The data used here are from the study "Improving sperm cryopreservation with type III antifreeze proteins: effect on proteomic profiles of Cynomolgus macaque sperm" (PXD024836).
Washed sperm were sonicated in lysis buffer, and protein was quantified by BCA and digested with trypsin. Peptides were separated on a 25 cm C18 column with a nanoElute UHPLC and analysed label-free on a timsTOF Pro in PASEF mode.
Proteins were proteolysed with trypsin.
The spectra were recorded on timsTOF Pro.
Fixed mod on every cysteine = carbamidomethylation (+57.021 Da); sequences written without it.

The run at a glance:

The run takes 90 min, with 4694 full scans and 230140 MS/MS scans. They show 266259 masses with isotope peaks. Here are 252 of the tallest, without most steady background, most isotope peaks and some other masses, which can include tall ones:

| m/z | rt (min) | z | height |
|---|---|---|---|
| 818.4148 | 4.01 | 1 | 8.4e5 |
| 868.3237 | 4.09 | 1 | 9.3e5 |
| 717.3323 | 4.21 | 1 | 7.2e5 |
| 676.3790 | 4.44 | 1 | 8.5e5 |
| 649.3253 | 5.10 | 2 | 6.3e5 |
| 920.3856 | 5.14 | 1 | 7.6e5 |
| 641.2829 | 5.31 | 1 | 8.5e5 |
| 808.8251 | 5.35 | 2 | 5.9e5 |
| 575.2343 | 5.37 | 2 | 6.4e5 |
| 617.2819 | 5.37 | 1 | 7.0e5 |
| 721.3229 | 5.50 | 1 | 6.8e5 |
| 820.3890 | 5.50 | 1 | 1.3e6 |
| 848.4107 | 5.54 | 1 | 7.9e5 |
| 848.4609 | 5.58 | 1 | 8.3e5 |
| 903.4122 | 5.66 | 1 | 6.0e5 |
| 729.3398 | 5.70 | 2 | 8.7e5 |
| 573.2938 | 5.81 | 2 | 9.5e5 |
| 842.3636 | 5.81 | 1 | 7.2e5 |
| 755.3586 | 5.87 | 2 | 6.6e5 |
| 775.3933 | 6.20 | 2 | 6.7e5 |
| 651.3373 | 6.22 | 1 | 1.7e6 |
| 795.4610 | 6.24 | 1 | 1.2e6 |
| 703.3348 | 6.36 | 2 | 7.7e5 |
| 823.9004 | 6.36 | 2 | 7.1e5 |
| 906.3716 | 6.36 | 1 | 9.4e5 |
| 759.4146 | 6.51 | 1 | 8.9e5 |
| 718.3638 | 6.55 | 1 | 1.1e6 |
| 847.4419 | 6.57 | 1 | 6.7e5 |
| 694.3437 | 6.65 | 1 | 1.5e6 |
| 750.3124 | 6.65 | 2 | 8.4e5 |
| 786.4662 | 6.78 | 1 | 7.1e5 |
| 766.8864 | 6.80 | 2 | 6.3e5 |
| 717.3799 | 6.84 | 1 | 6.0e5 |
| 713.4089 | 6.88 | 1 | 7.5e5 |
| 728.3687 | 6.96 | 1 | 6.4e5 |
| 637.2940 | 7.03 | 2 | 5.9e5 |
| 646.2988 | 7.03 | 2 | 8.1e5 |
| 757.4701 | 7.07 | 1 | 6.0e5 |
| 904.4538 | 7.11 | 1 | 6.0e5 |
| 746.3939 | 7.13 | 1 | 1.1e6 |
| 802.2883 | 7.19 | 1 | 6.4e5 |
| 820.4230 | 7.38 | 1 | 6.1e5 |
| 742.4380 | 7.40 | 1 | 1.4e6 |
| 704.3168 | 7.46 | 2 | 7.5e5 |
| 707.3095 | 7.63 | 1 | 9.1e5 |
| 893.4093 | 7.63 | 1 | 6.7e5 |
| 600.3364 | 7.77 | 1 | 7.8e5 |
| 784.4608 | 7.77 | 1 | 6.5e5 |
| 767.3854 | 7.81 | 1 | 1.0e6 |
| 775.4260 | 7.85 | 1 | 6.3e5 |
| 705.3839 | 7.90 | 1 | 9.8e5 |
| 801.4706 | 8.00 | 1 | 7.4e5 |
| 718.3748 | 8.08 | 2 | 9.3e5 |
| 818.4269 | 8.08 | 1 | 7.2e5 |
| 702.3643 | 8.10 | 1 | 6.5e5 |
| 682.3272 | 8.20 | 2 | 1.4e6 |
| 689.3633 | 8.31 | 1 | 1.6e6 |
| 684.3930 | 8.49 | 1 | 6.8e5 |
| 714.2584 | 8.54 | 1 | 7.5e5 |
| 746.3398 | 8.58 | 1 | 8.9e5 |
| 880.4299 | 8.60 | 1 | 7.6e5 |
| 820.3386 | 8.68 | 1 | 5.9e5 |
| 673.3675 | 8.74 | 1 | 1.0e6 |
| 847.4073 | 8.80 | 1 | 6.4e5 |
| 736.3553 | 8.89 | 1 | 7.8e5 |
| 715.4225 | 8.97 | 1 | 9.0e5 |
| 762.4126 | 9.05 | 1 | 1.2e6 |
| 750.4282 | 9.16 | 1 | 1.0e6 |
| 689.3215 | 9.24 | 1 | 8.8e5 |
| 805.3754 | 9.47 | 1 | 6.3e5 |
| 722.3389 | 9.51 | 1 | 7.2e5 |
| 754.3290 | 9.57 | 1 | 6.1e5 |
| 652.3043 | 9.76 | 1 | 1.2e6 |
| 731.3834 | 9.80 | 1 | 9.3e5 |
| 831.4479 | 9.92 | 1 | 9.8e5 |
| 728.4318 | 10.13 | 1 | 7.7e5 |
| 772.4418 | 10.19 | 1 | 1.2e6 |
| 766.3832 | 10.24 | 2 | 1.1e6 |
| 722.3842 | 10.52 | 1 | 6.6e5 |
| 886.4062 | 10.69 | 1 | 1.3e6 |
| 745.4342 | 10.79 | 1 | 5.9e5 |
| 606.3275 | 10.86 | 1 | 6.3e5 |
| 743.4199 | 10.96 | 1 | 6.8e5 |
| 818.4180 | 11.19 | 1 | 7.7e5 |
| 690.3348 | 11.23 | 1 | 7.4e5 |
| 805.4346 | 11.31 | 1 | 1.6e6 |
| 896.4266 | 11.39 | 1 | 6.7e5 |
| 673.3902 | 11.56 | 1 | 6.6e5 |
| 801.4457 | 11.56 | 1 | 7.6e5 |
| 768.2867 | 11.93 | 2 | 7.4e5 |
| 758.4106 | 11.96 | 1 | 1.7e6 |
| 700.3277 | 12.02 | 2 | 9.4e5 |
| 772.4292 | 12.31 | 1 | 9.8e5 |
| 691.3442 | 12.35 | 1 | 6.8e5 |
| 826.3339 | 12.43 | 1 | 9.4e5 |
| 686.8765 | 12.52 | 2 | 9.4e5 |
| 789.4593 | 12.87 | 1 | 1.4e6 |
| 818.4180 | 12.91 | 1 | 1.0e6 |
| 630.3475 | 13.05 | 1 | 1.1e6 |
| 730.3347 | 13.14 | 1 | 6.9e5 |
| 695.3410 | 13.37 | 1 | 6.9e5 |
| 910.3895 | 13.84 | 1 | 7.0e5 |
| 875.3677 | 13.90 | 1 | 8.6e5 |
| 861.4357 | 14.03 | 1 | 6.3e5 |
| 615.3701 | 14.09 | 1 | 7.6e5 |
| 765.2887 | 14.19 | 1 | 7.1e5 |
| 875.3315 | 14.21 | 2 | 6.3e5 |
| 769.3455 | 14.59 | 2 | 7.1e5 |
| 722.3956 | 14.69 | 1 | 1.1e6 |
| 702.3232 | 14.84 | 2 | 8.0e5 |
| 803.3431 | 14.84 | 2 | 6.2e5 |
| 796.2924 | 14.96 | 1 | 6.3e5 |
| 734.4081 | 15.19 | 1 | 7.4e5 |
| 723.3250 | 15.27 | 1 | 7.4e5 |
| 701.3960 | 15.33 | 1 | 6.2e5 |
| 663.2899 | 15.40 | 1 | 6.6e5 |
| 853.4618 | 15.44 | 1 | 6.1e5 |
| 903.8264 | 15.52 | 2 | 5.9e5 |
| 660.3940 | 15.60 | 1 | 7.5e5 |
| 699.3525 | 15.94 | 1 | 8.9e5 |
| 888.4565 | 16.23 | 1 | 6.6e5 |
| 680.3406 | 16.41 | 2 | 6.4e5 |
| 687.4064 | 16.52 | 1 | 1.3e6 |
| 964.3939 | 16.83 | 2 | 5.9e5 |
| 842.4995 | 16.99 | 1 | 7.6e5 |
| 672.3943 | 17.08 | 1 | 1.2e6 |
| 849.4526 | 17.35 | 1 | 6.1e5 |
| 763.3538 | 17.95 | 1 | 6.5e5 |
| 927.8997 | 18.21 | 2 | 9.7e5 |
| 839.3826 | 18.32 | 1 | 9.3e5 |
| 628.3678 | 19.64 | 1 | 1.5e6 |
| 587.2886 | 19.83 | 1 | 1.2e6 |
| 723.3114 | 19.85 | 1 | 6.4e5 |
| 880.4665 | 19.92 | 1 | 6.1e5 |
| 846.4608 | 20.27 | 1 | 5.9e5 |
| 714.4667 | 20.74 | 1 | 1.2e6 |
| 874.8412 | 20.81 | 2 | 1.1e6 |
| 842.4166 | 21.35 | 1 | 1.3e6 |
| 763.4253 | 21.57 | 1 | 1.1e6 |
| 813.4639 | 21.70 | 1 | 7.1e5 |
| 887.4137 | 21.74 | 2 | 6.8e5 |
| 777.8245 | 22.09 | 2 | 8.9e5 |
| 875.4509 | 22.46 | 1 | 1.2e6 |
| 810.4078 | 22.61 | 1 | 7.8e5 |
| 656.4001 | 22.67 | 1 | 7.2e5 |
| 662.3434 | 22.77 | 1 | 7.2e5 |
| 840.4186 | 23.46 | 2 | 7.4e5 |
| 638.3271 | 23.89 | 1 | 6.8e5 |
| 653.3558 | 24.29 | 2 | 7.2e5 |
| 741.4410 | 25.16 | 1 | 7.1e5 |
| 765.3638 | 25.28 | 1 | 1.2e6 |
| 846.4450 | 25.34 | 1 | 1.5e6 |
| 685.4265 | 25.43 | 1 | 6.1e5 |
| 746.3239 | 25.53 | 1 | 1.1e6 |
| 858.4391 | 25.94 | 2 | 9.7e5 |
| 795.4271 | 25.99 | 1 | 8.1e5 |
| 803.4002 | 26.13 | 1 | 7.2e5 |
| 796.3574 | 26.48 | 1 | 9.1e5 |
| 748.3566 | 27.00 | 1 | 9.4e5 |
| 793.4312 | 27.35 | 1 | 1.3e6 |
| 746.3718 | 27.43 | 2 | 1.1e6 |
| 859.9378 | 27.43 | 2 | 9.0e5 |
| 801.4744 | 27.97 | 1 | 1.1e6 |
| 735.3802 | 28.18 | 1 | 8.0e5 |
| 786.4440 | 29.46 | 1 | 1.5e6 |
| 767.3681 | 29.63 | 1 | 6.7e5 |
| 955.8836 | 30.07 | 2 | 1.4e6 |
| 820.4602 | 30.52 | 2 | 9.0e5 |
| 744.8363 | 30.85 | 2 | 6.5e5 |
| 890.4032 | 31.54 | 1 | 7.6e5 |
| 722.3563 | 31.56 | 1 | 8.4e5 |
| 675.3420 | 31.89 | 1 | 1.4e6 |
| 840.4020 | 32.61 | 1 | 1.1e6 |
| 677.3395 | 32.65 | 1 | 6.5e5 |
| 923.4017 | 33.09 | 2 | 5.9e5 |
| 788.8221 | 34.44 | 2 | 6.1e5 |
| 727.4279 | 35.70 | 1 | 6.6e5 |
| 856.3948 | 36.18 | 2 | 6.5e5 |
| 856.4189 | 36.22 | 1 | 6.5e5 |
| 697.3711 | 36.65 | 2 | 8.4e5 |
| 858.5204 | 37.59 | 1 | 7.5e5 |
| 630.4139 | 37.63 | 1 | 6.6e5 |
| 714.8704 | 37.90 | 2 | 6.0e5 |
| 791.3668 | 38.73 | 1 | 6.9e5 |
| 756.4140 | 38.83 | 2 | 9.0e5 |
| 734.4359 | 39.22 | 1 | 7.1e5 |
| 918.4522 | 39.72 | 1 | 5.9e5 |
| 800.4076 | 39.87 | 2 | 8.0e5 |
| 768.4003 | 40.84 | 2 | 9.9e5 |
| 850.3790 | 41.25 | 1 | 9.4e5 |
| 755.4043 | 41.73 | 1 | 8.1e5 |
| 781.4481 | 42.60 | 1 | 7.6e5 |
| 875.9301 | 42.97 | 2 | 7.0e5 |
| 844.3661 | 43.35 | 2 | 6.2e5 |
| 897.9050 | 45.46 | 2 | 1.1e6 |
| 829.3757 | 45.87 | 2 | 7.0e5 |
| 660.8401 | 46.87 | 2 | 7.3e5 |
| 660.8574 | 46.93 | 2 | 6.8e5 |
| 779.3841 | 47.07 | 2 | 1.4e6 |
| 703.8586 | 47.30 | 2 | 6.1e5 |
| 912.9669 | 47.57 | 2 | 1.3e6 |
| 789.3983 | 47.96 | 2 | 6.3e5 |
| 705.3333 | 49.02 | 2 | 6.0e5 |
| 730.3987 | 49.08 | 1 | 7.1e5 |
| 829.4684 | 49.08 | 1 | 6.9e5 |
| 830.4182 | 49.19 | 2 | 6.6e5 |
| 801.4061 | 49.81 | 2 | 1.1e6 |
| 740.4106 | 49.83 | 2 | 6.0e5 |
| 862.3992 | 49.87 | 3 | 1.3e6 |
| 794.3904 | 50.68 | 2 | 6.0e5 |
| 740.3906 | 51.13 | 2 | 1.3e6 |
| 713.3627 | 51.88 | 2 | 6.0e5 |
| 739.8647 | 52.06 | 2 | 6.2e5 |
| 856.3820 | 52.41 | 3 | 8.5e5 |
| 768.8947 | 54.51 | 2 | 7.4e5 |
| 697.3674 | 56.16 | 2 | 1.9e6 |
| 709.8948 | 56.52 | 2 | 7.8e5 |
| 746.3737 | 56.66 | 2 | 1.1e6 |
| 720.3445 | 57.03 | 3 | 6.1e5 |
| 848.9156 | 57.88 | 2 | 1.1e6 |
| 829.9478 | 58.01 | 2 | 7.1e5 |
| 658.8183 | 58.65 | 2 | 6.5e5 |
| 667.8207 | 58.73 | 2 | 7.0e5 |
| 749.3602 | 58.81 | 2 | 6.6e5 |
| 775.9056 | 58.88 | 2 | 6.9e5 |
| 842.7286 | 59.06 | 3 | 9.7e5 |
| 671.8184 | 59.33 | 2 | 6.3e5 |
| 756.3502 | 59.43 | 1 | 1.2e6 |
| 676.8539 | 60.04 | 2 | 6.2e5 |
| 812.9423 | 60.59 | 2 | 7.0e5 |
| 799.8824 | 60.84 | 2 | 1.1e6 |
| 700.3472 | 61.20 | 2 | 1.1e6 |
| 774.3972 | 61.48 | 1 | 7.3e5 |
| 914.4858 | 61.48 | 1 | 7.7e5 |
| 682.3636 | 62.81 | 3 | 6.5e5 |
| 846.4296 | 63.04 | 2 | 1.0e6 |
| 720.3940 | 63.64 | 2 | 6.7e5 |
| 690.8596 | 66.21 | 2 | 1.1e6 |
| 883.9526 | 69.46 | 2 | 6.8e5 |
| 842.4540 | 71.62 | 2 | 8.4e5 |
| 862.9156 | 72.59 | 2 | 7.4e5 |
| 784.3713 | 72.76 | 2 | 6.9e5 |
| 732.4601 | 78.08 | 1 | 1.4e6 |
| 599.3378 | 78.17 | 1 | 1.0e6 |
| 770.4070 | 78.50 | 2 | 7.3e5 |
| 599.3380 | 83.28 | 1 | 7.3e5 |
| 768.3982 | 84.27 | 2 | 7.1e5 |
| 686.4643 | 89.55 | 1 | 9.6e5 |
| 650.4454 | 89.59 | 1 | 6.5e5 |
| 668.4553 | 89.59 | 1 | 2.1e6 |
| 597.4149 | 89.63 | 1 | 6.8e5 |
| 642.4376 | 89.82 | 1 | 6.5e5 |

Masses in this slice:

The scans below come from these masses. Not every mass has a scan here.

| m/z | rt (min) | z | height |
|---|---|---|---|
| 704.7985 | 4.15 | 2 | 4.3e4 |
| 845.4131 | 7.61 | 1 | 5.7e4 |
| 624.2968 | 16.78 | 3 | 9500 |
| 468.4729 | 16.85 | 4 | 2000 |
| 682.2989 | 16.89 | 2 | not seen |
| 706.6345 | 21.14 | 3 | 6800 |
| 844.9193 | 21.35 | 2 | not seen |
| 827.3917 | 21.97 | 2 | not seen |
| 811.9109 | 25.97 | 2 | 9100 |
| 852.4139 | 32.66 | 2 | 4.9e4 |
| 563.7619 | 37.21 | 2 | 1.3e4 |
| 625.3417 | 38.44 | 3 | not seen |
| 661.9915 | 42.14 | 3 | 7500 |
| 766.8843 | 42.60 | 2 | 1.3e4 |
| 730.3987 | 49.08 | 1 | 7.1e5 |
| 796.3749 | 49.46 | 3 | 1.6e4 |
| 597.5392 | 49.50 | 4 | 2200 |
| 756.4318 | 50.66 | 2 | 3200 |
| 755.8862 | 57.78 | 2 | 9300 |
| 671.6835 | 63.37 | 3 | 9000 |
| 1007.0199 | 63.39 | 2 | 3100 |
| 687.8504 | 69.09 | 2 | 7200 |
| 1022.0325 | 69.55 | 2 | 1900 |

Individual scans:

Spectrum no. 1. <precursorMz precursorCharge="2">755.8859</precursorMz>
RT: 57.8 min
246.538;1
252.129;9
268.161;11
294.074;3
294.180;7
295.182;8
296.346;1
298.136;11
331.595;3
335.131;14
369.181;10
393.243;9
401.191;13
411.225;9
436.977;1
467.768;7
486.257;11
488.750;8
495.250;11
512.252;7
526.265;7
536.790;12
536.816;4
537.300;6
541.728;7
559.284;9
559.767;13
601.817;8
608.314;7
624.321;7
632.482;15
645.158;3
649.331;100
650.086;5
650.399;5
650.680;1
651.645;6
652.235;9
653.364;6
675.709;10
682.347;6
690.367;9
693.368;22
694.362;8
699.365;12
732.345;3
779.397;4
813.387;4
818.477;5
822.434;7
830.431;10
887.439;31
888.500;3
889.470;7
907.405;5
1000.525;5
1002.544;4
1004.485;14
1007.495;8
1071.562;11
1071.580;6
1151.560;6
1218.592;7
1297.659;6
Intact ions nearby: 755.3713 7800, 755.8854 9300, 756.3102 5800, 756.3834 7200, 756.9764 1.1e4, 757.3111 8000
Likeliest peptide: GGVPEAIGHWNVFK, probability 0.99
Explained peaks: 294.180 (y2) | 298.136 (int PEA) | 393.243 (y3) | 559.767 (b11 2+) | 624.321 (b7) | 649.331 (y11 2+) | 690.367 (y12-NH3 2+) | 693.368 (y5) | 813.387 (y6-NH3) | 830.431 (y6) | 887.439 (y7) | 1000.525 (y8) | 1004.485 (b10) | 1071.580 (y9) | 1297.659 (y11)

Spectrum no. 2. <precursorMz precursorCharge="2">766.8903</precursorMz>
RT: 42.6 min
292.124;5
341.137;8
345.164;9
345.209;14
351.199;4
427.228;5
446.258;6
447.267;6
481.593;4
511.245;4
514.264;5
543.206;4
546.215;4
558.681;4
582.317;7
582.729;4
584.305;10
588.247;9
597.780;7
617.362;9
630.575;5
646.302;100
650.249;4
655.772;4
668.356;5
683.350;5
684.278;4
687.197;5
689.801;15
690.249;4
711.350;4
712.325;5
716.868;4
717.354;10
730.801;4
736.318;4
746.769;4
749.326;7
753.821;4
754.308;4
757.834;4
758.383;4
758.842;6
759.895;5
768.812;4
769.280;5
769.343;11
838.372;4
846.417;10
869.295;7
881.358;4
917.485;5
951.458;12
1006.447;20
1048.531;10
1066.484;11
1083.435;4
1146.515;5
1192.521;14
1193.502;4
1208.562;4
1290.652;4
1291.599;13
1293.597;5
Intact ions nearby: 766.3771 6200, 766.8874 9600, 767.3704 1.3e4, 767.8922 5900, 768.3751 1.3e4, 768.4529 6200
Likeliest peptide: LKPQDLEMQFQR, probability 0.80
Explained peaks: 582.317 (b5) | 597.780 (y9 2+) | 646.302 (y10 2+) | 758.383 (precursor-NH3 2+) | 838.372 (y6) | 951.458 (y7) | 1066.484 (y8) | 1291.599 (y10)

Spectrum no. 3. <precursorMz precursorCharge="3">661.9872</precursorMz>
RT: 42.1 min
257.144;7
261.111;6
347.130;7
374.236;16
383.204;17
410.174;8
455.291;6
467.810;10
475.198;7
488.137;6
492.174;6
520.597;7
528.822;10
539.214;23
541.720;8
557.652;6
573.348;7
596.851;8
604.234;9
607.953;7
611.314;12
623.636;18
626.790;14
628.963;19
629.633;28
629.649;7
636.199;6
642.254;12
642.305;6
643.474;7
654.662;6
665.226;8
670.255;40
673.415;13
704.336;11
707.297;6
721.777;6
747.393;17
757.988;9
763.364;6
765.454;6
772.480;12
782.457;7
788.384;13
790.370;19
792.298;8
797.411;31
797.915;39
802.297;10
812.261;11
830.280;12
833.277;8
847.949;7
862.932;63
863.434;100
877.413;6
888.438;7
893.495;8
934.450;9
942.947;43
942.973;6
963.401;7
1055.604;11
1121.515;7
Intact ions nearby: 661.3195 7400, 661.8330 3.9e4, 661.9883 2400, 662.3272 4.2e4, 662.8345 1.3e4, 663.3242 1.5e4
Likeliest peptide: VCMTNEGHPWVSLVVQK, probability 0.99
Explained peaks: 374.236 (y3) | 383.204 (int PWV) | 455.291 (y4-H2O) | 628.963 (y16 3+) | 673.415 (y6) | 772.480 (y7) | 792.298 (b7) | 797.411 (y14 2+) | 797.915 (y14 2+ 13C) | 862.932 (y15 2+) | 863.434 (y15 2+ 13C) | 942.947 (y16 2+) | 1055.604 (y9)

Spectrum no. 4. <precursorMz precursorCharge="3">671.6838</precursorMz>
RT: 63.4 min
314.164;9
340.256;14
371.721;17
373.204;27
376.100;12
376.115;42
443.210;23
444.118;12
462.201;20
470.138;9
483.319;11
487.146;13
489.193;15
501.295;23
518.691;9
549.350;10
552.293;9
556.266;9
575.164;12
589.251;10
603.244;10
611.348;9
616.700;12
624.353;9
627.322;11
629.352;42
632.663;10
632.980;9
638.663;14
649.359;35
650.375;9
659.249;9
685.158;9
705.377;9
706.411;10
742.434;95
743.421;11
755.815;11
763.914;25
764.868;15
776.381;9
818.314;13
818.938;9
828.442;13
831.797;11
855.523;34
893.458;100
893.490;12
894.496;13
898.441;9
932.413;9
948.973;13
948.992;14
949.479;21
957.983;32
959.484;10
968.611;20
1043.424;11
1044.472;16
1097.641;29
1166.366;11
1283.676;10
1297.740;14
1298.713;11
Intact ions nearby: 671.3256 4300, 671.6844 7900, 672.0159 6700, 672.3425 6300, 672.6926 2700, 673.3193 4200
Likeliest peptide: VQMEDIAEELLLQKPEK, probability 0.99
Explained peaks: 340.256 (int LLL) | 371.721 (y6 2+) | 373.204 (y3) | 376.115 (int MED) | 443.210 (int IAEE) | 483.319 (int LLQK) | 489.193 (int MEDI) | 501.295 (y4) | 552.293 (y14 3+) | 603.244 (b5) | 611.348 (y5-H2O) | 629.352 (y5) | 638.663 (y16 3+) | 649.359 (y11 2+) | 742.434 (y6) | 818.938 (y14-H2O 2+) | 855.523 (y7) | 893.458 (y15 2+) | 948.992 (y16-NH3 2+) | 968.611 (y8) | 1097.641 (y9) | 1297.740 (y11)

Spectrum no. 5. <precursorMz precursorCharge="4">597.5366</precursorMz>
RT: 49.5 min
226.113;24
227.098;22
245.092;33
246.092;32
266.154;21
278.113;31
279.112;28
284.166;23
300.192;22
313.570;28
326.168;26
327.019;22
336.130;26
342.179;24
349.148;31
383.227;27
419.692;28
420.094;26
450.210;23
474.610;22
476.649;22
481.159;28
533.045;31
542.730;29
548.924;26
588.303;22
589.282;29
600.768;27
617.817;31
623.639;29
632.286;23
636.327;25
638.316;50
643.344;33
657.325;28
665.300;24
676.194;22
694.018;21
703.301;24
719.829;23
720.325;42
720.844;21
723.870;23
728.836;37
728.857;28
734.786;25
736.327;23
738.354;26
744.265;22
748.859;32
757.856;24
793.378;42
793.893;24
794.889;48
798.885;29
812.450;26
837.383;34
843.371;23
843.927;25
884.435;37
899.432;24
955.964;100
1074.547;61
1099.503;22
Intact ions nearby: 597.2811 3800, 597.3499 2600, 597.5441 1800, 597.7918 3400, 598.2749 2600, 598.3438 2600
Likeliest peptide: NYAQPEVLCHTFDTLSNLHK, probability 0.90
Explained peaks: 278.113 (b2) | 284.166 (y2) | 349.148 (b3) | 588.303 (y10 2+) | 703.301 (b6) | 793.378 (y13 2+) | 812.450 (y7) | 955.964 (y16 2+) | 1074.547 (y9)

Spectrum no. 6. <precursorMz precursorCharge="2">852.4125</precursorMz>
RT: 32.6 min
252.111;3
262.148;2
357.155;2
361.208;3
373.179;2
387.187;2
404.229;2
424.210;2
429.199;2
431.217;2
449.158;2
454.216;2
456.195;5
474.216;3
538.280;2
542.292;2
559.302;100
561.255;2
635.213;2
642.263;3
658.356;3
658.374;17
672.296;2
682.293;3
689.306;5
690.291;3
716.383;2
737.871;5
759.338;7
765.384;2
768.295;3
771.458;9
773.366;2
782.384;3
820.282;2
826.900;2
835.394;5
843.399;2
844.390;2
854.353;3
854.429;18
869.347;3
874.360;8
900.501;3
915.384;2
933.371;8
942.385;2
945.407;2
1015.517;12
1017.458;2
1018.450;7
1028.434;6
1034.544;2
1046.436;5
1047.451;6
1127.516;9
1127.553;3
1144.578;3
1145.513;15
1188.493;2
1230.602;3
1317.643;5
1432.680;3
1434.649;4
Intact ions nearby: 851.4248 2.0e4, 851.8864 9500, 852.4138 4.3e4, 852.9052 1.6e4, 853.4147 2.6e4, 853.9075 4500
Likeliest peptide: ASIDSSQDELVPTDVK, probability 0.99
Explained peaks: 361.208 (y3) | 387.187 (b4) | 474.216 (b5) | 542.292 (y5-NH3) | 559.302 (y5) | 561.255 (b6) | 658.374 (y6) | 672.296 (b7-NH3) | 689.306 (b7) | 771.458 (y7) | 773.366 (y14 2+) | 843.399 (precursor-H2O 2+) | 900.501 (y8) | 915.384 (b9-H2O) | 933.371 (b9) | 1015.517 (y9) | 1028.434 (b10-H2O) | 1127.516 (b11-H2O) | 1145.513 (b11) | 1230.602 (y11) | 1317.643 (y12) | 1432.680 (y13)

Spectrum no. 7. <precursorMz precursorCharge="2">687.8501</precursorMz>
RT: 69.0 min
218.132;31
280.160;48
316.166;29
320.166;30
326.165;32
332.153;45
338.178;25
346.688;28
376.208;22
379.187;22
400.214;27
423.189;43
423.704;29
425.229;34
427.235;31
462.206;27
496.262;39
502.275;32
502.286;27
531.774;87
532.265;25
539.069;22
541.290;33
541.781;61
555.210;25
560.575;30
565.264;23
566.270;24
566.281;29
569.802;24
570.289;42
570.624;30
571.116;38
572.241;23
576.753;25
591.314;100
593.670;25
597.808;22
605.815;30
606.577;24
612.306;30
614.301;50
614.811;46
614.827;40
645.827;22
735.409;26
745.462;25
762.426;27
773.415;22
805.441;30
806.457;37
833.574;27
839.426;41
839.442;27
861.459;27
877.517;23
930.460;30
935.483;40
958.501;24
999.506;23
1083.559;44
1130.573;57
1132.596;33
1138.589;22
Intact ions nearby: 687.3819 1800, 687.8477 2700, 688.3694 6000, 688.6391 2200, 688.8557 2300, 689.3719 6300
Likeliest peptide: FPSLSLHGIEGAF, probability 0.75
Explained peaks: 423.189 (y4) | 427.235 (b4-H2O) | 541.290 (b10 2+) | 569.802 (b11 2+) | 839.442 (b8) | 930.460 (y9) | 1130.573 (y11) | 1138.589 (b11)

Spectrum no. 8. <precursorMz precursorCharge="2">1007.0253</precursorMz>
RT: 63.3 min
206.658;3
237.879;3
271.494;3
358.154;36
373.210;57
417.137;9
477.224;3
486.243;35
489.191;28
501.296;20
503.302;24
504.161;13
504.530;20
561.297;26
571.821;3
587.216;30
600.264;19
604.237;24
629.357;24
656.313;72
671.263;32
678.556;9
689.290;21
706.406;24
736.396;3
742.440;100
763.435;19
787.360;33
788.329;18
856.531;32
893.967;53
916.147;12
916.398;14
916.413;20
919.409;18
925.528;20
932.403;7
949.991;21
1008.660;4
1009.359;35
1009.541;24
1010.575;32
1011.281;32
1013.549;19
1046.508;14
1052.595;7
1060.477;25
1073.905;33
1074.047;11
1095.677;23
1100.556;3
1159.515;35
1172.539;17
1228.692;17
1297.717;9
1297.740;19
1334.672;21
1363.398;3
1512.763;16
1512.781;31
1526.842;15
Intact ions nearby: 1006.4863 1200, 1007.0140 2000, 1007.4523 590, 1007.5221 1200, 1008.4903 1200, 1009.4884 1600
Same neutral mass as scan 4, in a different charge state and at about the same time. Recurring here: that scan's y3, y4, y5, y6 and y11.
Likeliest peptide: VQMEDIAEELLLQKPEK, probability 0.99
Explained peaks: 373.210 (y3) | 501.296 (y4) | 629.357 (y5) | 742.440 (y6) | 763.435 (y13 2+) | 787.360 (b7) | 916.413 (b8) | 1297.740 (y11) | 1512.763 (b13)

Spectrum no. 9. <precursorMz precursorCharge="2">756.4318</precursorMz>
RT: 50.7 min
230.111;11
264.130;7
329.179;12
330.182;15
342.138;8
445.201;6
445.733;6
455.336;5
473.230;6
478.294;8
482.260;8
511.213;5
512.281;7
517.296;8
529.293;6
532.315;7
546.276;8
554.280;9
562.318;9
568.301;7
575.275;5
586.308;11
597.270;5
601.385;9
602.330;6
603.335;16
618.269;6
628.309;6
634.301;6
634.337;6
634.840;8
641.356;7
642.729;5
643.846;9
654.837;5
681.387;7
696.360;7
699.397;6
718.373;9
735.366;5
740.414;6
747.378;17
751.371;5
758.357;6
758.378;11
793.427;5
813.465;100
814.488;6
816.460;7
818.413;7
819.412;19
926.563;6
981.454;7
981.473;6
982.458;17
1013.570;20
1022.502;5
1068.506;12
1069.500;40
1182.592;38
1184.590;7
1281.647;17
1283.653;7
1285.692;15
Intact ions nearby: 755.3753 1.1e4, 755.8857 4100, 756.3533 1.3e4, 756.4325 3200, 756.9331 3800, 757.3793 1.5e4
Likeliest peptide: LISGQSIPDELVIK, probability 0.90
Explained peaks: 329.179 (int QSI) | 482.260 (b5-NH3) | 554.280 (int PDELV) | 562.318 (y10-H2O 2+) | 568.301 (b6-H2O) | 586.308 (b6) | 601.385 (y5) | 634.337 (y12-H2O 2+) | 634.840 (y12-NH3 2+) | 681.387 (b7-H2O) | 699.397 (b7) | 813.465 (y7) | 926.563 (y8) | 1013.570 (y9) | 1022.502 (b10-H2O) | 1285.692 (y12)

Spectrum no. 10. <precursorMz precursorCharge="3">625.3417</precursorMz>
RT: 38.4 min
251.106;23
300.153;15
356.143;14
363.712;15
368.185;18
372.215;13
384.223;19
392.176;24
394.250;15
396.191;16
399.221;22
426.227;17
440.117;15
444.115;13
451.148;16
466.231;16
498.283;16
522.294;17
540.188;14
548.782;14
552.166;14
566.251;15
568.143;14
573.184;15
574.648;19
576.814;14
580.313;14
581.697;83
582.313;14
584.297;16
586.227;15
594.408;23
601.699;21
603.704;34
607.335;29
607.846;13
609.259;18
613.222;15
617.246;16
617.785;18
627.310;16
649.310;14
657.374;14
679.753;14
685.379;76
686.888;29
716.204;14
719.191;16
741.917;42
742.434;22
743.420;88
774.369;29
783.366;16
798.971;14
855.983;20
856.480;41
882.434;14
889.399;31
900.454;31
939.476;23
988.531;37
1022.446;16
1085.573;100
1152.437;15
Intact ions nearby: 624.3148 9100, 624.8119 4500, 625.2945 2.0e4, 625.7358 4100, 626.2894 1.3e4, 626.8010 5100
Likeliest peptide: YDILGVKPSASPEEIKK, probability 0.90
Explained peaks: 356.143 (int PEE) | 372.215 (y6 2+) | 392.176 (b3) | 399.221 (int DILG) | 607.335 (y11 2+) | 685.379 (y13 2+) | 741.917 (y14 2+) | 743.420 (y6) | 855.983 (y16 2+) | 856.480 (y16 2+ 13C) | 988.531 (y9) | 1085.573 (y10)

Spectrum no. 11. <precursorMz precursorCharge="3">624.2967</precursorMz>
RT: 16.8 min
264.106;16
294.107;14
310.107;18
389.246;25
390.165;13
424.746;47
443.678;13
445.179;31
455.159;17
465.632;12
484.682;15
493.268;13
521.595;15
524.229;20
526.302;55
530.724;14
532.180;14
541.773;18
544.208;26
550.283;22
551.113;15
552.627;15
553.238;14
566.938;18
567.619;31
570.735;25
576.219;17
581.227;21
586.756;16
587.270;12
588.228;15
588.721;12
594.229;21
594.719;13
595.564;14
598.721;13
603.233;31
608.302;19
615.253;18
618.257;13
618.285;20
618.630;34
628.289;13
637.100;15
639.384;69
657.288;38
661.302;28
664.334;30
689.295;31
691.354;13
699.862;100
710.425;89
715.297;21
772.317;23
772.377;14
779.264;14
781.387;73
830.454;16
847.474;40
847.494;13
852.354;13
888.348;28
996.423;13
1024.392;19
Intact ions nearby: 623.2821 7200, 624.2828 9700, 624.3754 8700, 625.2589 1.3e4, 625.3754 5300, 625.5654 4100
Likeliest peptide: GDHYALDDHHALHLTR, probability 0.99
Explained peaks: 310.107 (b3) | 389.246 (y3) | 455.159 (b4-H2O) | 526.302 (y4) | 541.773 (y9-NH3 2+) | 544.208 (b5) | 550.283 (y9 2+) | 581.227 (b10 2+) | 618.285 (precursor-H2O 3+) | 618.630 (precursor-NH3 3+) | 639.384 (y5) | 657.288 (b6) | 664.334 (y11 2+) | 691.354 (y12-NH3 2+) | 699.862 (y12 2+) | 710.425 (y6) | 772.317 (b7) | 772.377 (y13-H2O 2+) | 781.387 (y13 2+) | 830.454 (y7-NH3) | 847.474 (y7) | 1024.392 (b9)

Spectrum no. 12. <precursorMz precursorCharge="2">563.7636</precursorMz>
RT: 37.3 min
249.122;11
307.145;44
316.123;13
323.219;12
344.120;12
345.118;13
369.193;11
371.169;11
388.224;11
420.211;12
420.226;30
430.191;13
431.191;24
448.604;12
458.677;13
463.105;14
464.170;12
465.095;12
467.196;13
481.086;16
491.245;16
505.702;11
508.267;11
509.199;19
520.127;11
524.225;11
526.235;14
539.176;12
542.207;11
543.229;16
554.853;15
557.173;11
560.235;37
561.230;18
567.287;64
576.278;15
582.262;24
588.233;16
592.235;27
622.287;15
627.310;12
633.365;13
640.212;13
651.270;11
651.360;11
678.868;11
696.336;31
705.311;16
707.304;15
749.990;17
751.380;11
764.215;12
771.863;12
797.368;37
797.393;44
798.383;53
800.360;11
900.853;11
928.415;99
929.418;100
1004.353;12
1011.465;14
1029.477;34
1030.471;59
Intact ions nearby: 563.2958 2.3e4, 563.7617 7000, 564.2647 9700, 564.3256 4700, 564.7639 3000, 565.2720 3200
Likeliest peptide: PTMTEFLCK, probability 0.99
Explained peaks: 307.145 (y2) | 420.226 (y3) | 431.191 (b4) | 491.245 (int TEFL) | 560.235 (b5) | 567.287 (y4) | 696.336 (y5) | 707.304 (b6) | 797.393 (y6) | 928.415 (y7) | 929.418 (y7 13C) | 1011.465 (y8-H2O) | 1029.477 (y8)

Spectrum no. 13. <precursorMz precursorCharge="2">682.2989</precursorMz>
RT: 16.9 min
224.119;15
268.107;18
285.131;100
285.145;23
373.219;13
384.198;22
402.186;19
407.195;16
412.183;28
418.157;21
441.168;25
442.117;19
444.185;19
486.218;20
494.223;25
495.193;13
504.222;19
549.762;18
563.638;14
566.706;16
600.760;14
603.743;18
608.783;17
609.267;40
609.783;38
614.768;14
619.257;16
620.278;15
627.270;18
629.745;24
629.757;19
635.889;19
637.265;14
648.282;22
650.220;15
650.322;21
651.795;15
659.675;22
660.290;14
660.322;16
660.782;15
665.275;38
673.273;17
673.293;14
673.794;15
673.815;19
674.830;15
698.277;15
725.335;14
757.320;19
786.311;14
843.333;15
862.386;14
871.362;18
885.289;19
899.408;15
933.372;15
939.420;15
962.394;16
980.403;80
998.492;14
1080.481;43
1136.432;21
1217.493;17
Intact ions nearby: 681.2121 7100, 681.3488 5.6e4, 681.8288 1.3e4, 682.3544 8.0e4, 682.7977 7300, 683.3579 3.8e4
Likeliest peptide: FHVHSDFSMEK, probability 0.99
Explained peaks: 285.131 (b2) | 384.198 (b3) | 407.195 (y3) | 494.223 (y4) | 673.293 (precursor-H2O 2+) | 673.794 (precursor-NH3 2+) | 843.333 (y7) | 962.394 (y8-H2O) | 980.403 (y8) | 1217.493 (b10)

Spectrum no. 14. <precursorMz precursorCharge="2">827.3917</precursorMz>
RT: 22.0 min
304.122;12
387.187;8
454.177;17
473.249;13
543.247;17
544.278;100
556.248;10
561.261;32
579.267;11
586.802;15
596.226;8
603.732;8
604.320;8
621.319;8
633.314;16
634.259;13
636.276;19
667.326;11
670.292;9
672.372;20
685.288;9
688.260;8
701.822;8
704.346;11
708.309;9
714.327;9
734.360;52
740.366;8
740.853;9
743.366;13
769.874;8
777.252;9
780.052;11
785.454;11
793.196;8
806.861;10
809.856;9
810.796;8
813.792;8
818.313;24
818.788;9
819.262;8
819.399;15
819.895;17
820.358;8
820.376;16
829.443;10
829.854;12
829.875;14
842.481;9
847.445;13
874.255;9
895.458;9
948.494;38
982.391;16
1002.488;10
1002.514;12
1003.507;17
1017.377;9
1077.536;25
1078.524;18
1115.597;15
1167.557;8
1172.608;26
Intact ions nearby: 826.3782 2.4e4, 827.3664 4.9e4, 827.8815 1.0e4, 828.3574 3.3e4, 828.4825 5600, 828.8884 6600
Likeliest peptide: SSFCGICGLKPTGNR, probability 0.99
Explained peaks: 304.122 (b3-H2O) | 544.278 (y5) | 586.802 (y11 2+) | 634.259 (b6-H2O) | 672.372 (y6) | 740.366 (y13 2+) | 785.454 (y7) | 842.481 (y8) | 982.391 (b9) | 1002.514 (y9) | 1115.597 (y10) | 1172.608 (y11)

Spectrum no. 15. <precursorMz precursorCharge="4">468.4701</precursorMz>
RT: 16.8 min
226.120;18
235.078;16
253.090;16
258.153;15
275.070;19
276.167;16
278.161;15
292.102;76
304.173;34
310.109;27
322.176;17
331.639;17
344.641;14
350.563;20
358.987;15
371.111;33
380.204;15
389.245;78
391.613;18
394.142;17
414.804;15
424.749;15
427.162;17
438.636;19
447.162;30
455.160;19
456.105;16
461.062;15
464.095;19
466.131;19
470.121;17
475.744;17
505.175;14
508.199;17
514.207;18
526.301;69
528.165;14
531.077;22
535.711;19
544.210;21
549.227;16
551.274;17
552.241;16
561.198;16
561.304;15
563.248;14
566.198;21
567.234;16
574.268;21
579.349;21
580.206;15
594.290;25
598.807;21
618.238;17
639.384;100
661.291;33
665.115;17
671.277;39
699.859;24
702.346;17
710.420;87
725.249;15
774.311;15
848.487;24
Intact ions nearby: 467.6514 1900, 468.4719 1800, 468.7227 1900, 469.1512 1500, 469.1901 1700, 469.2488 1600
The same neutral mass as scan 11, at another charge and at about the same time. The peaks in common include scan 11's b3, b5, y3, y4, y5, y6 and y12 2+.
Likeliest peptide: GDHYALDDHHALHLTR, probability 0.90
Explained peaks: 258.153 (y2-H2O) | 276.167 (y2) | 292.102 (b3-H2O) | 310.109 (b3) | 389.245 (y3) | 455.160 (b4-H2O) | 505.175 (int DDHH) | 526.301 (y4) | 544.210 (b5) | 639.384 (y5) | 699.859 (y12 2+) | 710.420 (y6)

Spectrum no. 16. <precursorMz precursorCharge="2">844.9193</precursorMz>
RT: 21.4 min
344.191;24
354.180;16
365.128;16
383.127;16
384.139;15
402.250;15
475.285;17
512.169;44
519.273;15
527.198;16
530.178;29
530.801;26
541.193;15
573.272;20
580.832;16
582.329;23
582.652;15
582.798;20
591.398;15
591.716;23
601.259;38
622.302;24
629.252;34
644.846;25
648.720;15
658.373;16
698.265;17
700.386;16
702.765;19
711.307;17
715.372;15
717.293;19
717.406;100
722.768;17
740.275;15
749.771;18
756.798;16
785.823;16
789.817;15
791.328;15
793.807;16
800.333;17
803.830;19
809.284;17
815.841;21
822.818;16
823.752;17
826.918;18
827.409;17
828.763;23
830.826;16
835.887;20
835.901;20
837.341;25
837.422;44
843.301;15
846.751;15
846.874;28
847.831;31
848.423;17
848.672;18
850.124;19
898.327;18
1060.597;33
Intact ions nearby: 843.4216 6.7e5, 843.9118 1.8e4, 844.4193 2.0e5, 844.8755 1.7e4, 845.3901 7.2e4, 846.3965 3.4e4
Likeliest peptide: (-17.03)-QMGTEVSQKPTTSALK, probability 0.60
Explained peaks: 530.801 (y10 2+) | 629.252 (b6) | 700.386 (y7-NH3) | 715.372 (y14-NH3 2+) | 717.406 (y7) | 1060.597 (y10)

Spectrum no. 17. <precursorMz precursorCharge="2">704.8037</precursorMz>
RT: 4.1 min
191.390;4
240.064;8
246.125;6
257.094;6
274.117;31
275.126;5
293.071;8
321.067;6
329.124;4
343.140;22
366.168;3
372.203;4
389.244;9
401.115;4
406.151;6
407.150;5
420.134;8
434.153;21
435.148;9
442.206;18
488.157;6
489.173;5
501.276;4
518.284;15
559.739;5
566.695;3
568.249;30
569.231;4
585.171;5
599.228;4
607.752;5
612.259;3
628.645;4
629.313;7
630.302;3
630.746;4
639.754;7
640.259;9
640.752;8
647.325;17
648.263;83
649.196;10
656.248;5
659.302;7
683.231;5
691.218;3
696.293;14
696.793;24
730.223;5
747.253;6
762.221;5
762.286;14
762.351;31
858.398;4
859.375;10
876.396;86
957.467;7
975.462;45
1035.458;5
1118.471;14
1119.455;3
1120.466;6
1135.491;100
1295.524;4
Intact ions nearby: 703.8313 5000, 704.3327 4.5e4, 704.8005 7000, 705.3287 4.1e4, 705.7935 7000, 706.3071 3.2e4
Likeliest peptide: LCCVNDEENKK, probability 0.99
Explained peaks: 246.125 (a2) | 274.117 (b2) | 293.071 (int CC-CO) | 321.067 (int CC) | 389.244 (y3) | 406.151 (a3) | 420.134 (int CCV) | 434.153 (b3) | 488.157 (int NDEE) | 489.173 (int CVND) | 518.284 (y4) | 559.739 (y9-NH3 2+) | 568.249 (y9 2+) | 629.313 (y5-H2O) | 630.302 (y5-NH3) | 639.754 (y10-NH3 2+) | 640.259 (y10-NH3 2+ 13C) | 647.325 (y5) | 648.263 (y10 2+) | 696.293 (precursor-NH3 2+) | 762.286 (b6) | 762.351 (y6) | 858.398 (y7-H2O) | 859.375 (y7-NH3) | 876.396 (y7) | 957.467 (y8-H2O) | 975.462 (y8) | 1118.471 (y9-NH3) | 1135.491 (y9) | 1295.524 (y10)

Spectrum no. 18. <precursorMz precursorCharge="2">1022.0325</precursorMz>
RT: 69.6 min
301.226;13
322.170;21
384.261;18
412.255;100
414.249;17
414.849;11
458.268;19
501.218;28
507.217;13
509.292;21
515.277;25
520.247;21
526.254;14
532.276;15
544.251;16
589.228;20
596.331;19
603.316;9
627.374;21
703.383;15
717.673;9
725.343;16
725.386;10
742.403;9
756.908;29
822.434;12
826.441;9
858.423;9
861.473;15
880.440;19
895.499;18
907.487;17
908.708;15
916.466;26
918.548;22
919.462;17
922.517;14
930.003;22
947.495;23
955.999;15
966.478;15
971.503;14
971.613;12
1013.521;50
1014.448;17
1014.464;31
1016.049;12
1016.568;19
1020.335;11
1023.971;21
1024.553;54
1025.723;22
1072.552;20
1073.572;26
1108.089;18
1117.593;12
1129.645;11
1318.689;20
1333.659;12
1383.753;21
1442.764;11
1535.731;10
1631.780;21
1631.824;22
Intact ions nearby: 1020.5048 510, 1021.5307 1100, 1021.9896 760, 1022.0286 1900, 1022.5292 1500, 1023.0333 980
Likeliest peptide: LGLQPSESIFLDDLGPN(+0.98)VK, probability 0.70
Explained peaks: 384.261 (a4) | 412.255 (b4) | 458.268 (y4) | 515.277 (y5) | 596.331 (b6) | 725.386 (b7) | 858.423 (y8) | 880.440 (y16 2+) | 907.487 (b9-H2O) | 971.503 (y9) | 1013.521 (precursor-NH3 2+) | 1072.552 (b10) | 1318.689 (y12) | 1631.824 (y15)

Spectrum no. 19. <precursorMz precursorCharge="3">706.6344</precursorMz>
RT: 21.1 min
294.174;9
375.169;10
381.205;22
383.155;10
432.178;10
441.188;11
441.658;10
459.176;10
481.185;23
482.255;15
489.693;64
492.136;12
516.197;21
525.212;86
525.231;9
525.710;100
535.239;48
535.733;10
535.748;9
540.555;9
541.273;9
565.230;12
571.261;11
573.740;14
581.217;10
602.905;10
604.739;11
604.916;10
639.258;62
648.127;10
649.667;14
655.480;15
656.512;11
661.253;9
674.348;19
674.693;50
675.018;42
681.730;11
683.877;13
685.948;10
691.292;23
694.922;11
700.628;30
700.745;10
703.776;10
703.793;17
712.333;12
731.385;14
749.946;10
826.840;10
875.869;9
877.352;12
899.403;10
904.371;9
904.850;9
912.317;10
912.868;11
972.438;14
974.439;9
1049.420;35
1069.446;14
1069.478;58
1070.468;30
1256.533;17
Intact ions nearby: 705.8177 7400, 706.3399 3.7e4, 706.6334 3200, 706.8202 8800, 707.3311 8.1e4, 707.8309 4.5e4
Likeliest peptide: QNLEGDHSD(-18.01)APMETETSFK, probability 0.20; or QNLEGDHS(-18.01)DAPMETETSFK, probability 0.15; or QNLEGD(-18.01)HSDAPMETETSFK, probability 0.05
Too few site-determining ions to place the modification firmly.
Explained peaks for the first candidate: 294.174 (y2) | 381.205 (y3) | 432.178 (b8-H2O 2+) | 441.188 (b8 2+) | 481.185 (b9-NH3 2+) | 482.255 (y4) | 489.693 (b9 2+) | 525.212 (b10 2+) | 525.231 (b5-NH3) | 525.710 (b10 2+ 13C) | 535.239 (y9 2+) | 565.230 (b11-NH3 2+) | 573.740 (b11 2+) | 639.258 (b12 2+) | 700.628 (precursor-H2O 3+) | 703.793 (b13 2+) | 712.333 (y6) | 912.868 (b17 2+) | 972.438 (y8) | 1049.420 (b10) | 1069.478 (y9)

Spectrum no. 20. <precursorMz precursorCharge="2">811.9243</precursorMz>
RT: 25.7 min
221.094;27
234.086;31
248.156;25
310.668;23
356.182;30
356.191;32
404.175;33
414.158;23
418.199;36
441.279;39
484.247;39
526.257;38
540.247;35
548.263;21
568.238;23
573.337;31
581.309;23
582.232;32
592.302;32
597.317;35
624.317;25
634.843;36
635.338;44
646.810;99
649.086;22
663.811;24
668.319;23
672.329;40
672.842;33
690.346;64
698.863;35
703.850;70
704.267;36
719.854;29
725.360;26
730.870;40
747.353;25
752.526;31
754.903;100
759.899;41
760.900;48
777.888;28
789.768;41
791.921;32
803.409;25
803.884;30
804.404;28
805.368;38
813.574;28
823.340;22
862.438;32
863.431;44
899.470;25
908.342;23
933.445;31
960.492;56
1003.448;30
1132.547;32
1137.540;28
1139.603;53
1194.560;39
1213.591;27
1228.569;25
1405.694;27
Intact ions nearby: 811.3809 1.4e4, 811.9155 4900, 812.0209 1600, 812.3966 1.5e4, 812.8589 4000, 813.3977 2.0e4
Likeliest peptide: NLQQLQHSTNQLAK, probability 0.99
Explained peaks: 356.191 (b3) | 441.279 (y4-H2O) | 484.247 (b4) | 573.337 (y5) | 597.317 (b5) | 646.810 (b11 2+) | 754.903 (y13 2+) | 803.409 (precursor-NH3 2+) | 862.438 (b7) | 1139.603 (y10) | 1405.694 (b12)

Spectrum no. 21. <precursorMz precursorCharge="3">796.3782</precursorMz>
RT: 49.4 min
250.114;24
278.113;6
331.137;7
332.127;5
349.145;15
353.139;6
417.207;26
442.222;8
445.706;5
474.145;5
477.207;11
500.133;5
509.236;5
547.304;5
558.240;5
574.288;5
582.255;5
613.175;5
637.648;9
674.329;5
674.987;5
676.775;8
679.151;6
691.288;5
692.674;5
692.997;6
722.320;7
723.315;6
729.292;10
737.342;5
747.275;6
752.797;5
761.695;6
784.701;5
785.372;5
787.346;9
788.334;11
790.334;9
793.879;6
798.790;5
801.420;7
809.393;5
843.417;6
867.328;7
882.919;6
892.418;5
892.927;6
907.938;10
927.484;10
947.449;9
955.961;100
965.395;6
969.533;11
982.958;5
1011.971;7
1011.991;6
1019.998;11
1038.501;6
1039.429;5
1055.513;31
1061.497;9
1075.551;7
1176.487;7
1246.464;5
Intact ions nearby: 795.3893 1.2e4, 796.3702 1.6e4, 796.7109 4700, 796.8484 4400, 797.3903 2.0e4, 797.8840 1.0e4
The same neutral mass as scan 5, in a different charge state and at about the same time. The peaks in common include that scan's b2, b3 and y16 2+.
Likeliest peptide: NYAQPEVLCHTFDTLSNLHK, probability 0.90
Explained peaks: 250.114 (a2) | 278.113 (b2) | 331.137 (b3-H2O) | 332.127 (b3-NH3) | 349.145 (b3) | 477.207 (b4) | 722.320 (b12-NH3 2+) | 788.334 (b13 2+) | 927.484 (y8) | 947.449 (y16-NH3 2+) | 955.961 (y16 2+) | 1019.998 (y17 2+) | 1055.513 (y18 2+)

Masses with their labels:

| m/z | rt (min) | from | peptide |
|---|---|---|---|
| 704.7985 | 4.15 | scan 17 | LCCVNDEENKK |
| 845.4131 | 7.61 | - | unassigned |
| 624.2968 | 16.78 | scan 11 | GDHYALDDHHALHLTR |
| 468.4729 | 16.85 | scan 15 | GDHYALDDHHALHLTR |
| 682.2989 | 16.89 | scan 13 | FHVHSDFSMEK |
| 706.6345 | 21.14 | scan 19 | QNLEGDHSD(-18.01)APMETETSFK (only a guess) |
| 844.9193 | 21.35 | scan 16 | (-17.03)-QMGTEVSQKPTTSALK (uncertain) |
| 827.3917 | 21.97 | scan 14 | SSFCGICGLKPTGNR |
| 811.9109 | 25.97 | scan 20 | NLQQLQHSTNQLAK |
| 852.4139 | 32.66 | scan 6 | ASIDSSQDELVPTDVK |
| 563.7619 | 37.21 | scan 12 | PTMTEFLCK |
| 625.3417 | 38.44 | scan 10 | YDILGVKPSASPEEIKK |
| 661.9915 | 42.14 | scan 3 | VCMTNEGHPWVSLVVQK |
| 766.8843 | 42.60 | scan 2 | LKPQDLEMQFQR (uncertain) |
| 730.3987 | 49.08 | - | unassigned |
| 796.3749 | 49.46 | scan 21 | NYAQPEVLCHTFDTLSNLHK |
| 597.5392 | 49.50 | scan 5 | NYAQPEVLCHTFDTLSNLHK |
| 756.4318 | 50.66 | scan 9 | LISGQSIPDELVIK |
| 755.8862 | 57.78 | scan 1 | GGVPEAIGHWNVFK |
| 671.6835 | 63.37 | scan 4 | VQMEDIAEELLLQKPEK |
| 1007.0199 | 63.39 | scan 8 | VQMEDIAEELLLQKPEK |
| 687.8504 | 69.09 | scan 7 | FPSLSLHGIEGAF (uncertain) |
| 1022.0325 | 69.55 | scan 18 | LGLQPSESIFLDDLGPN(+0.98)VK (uncertain) |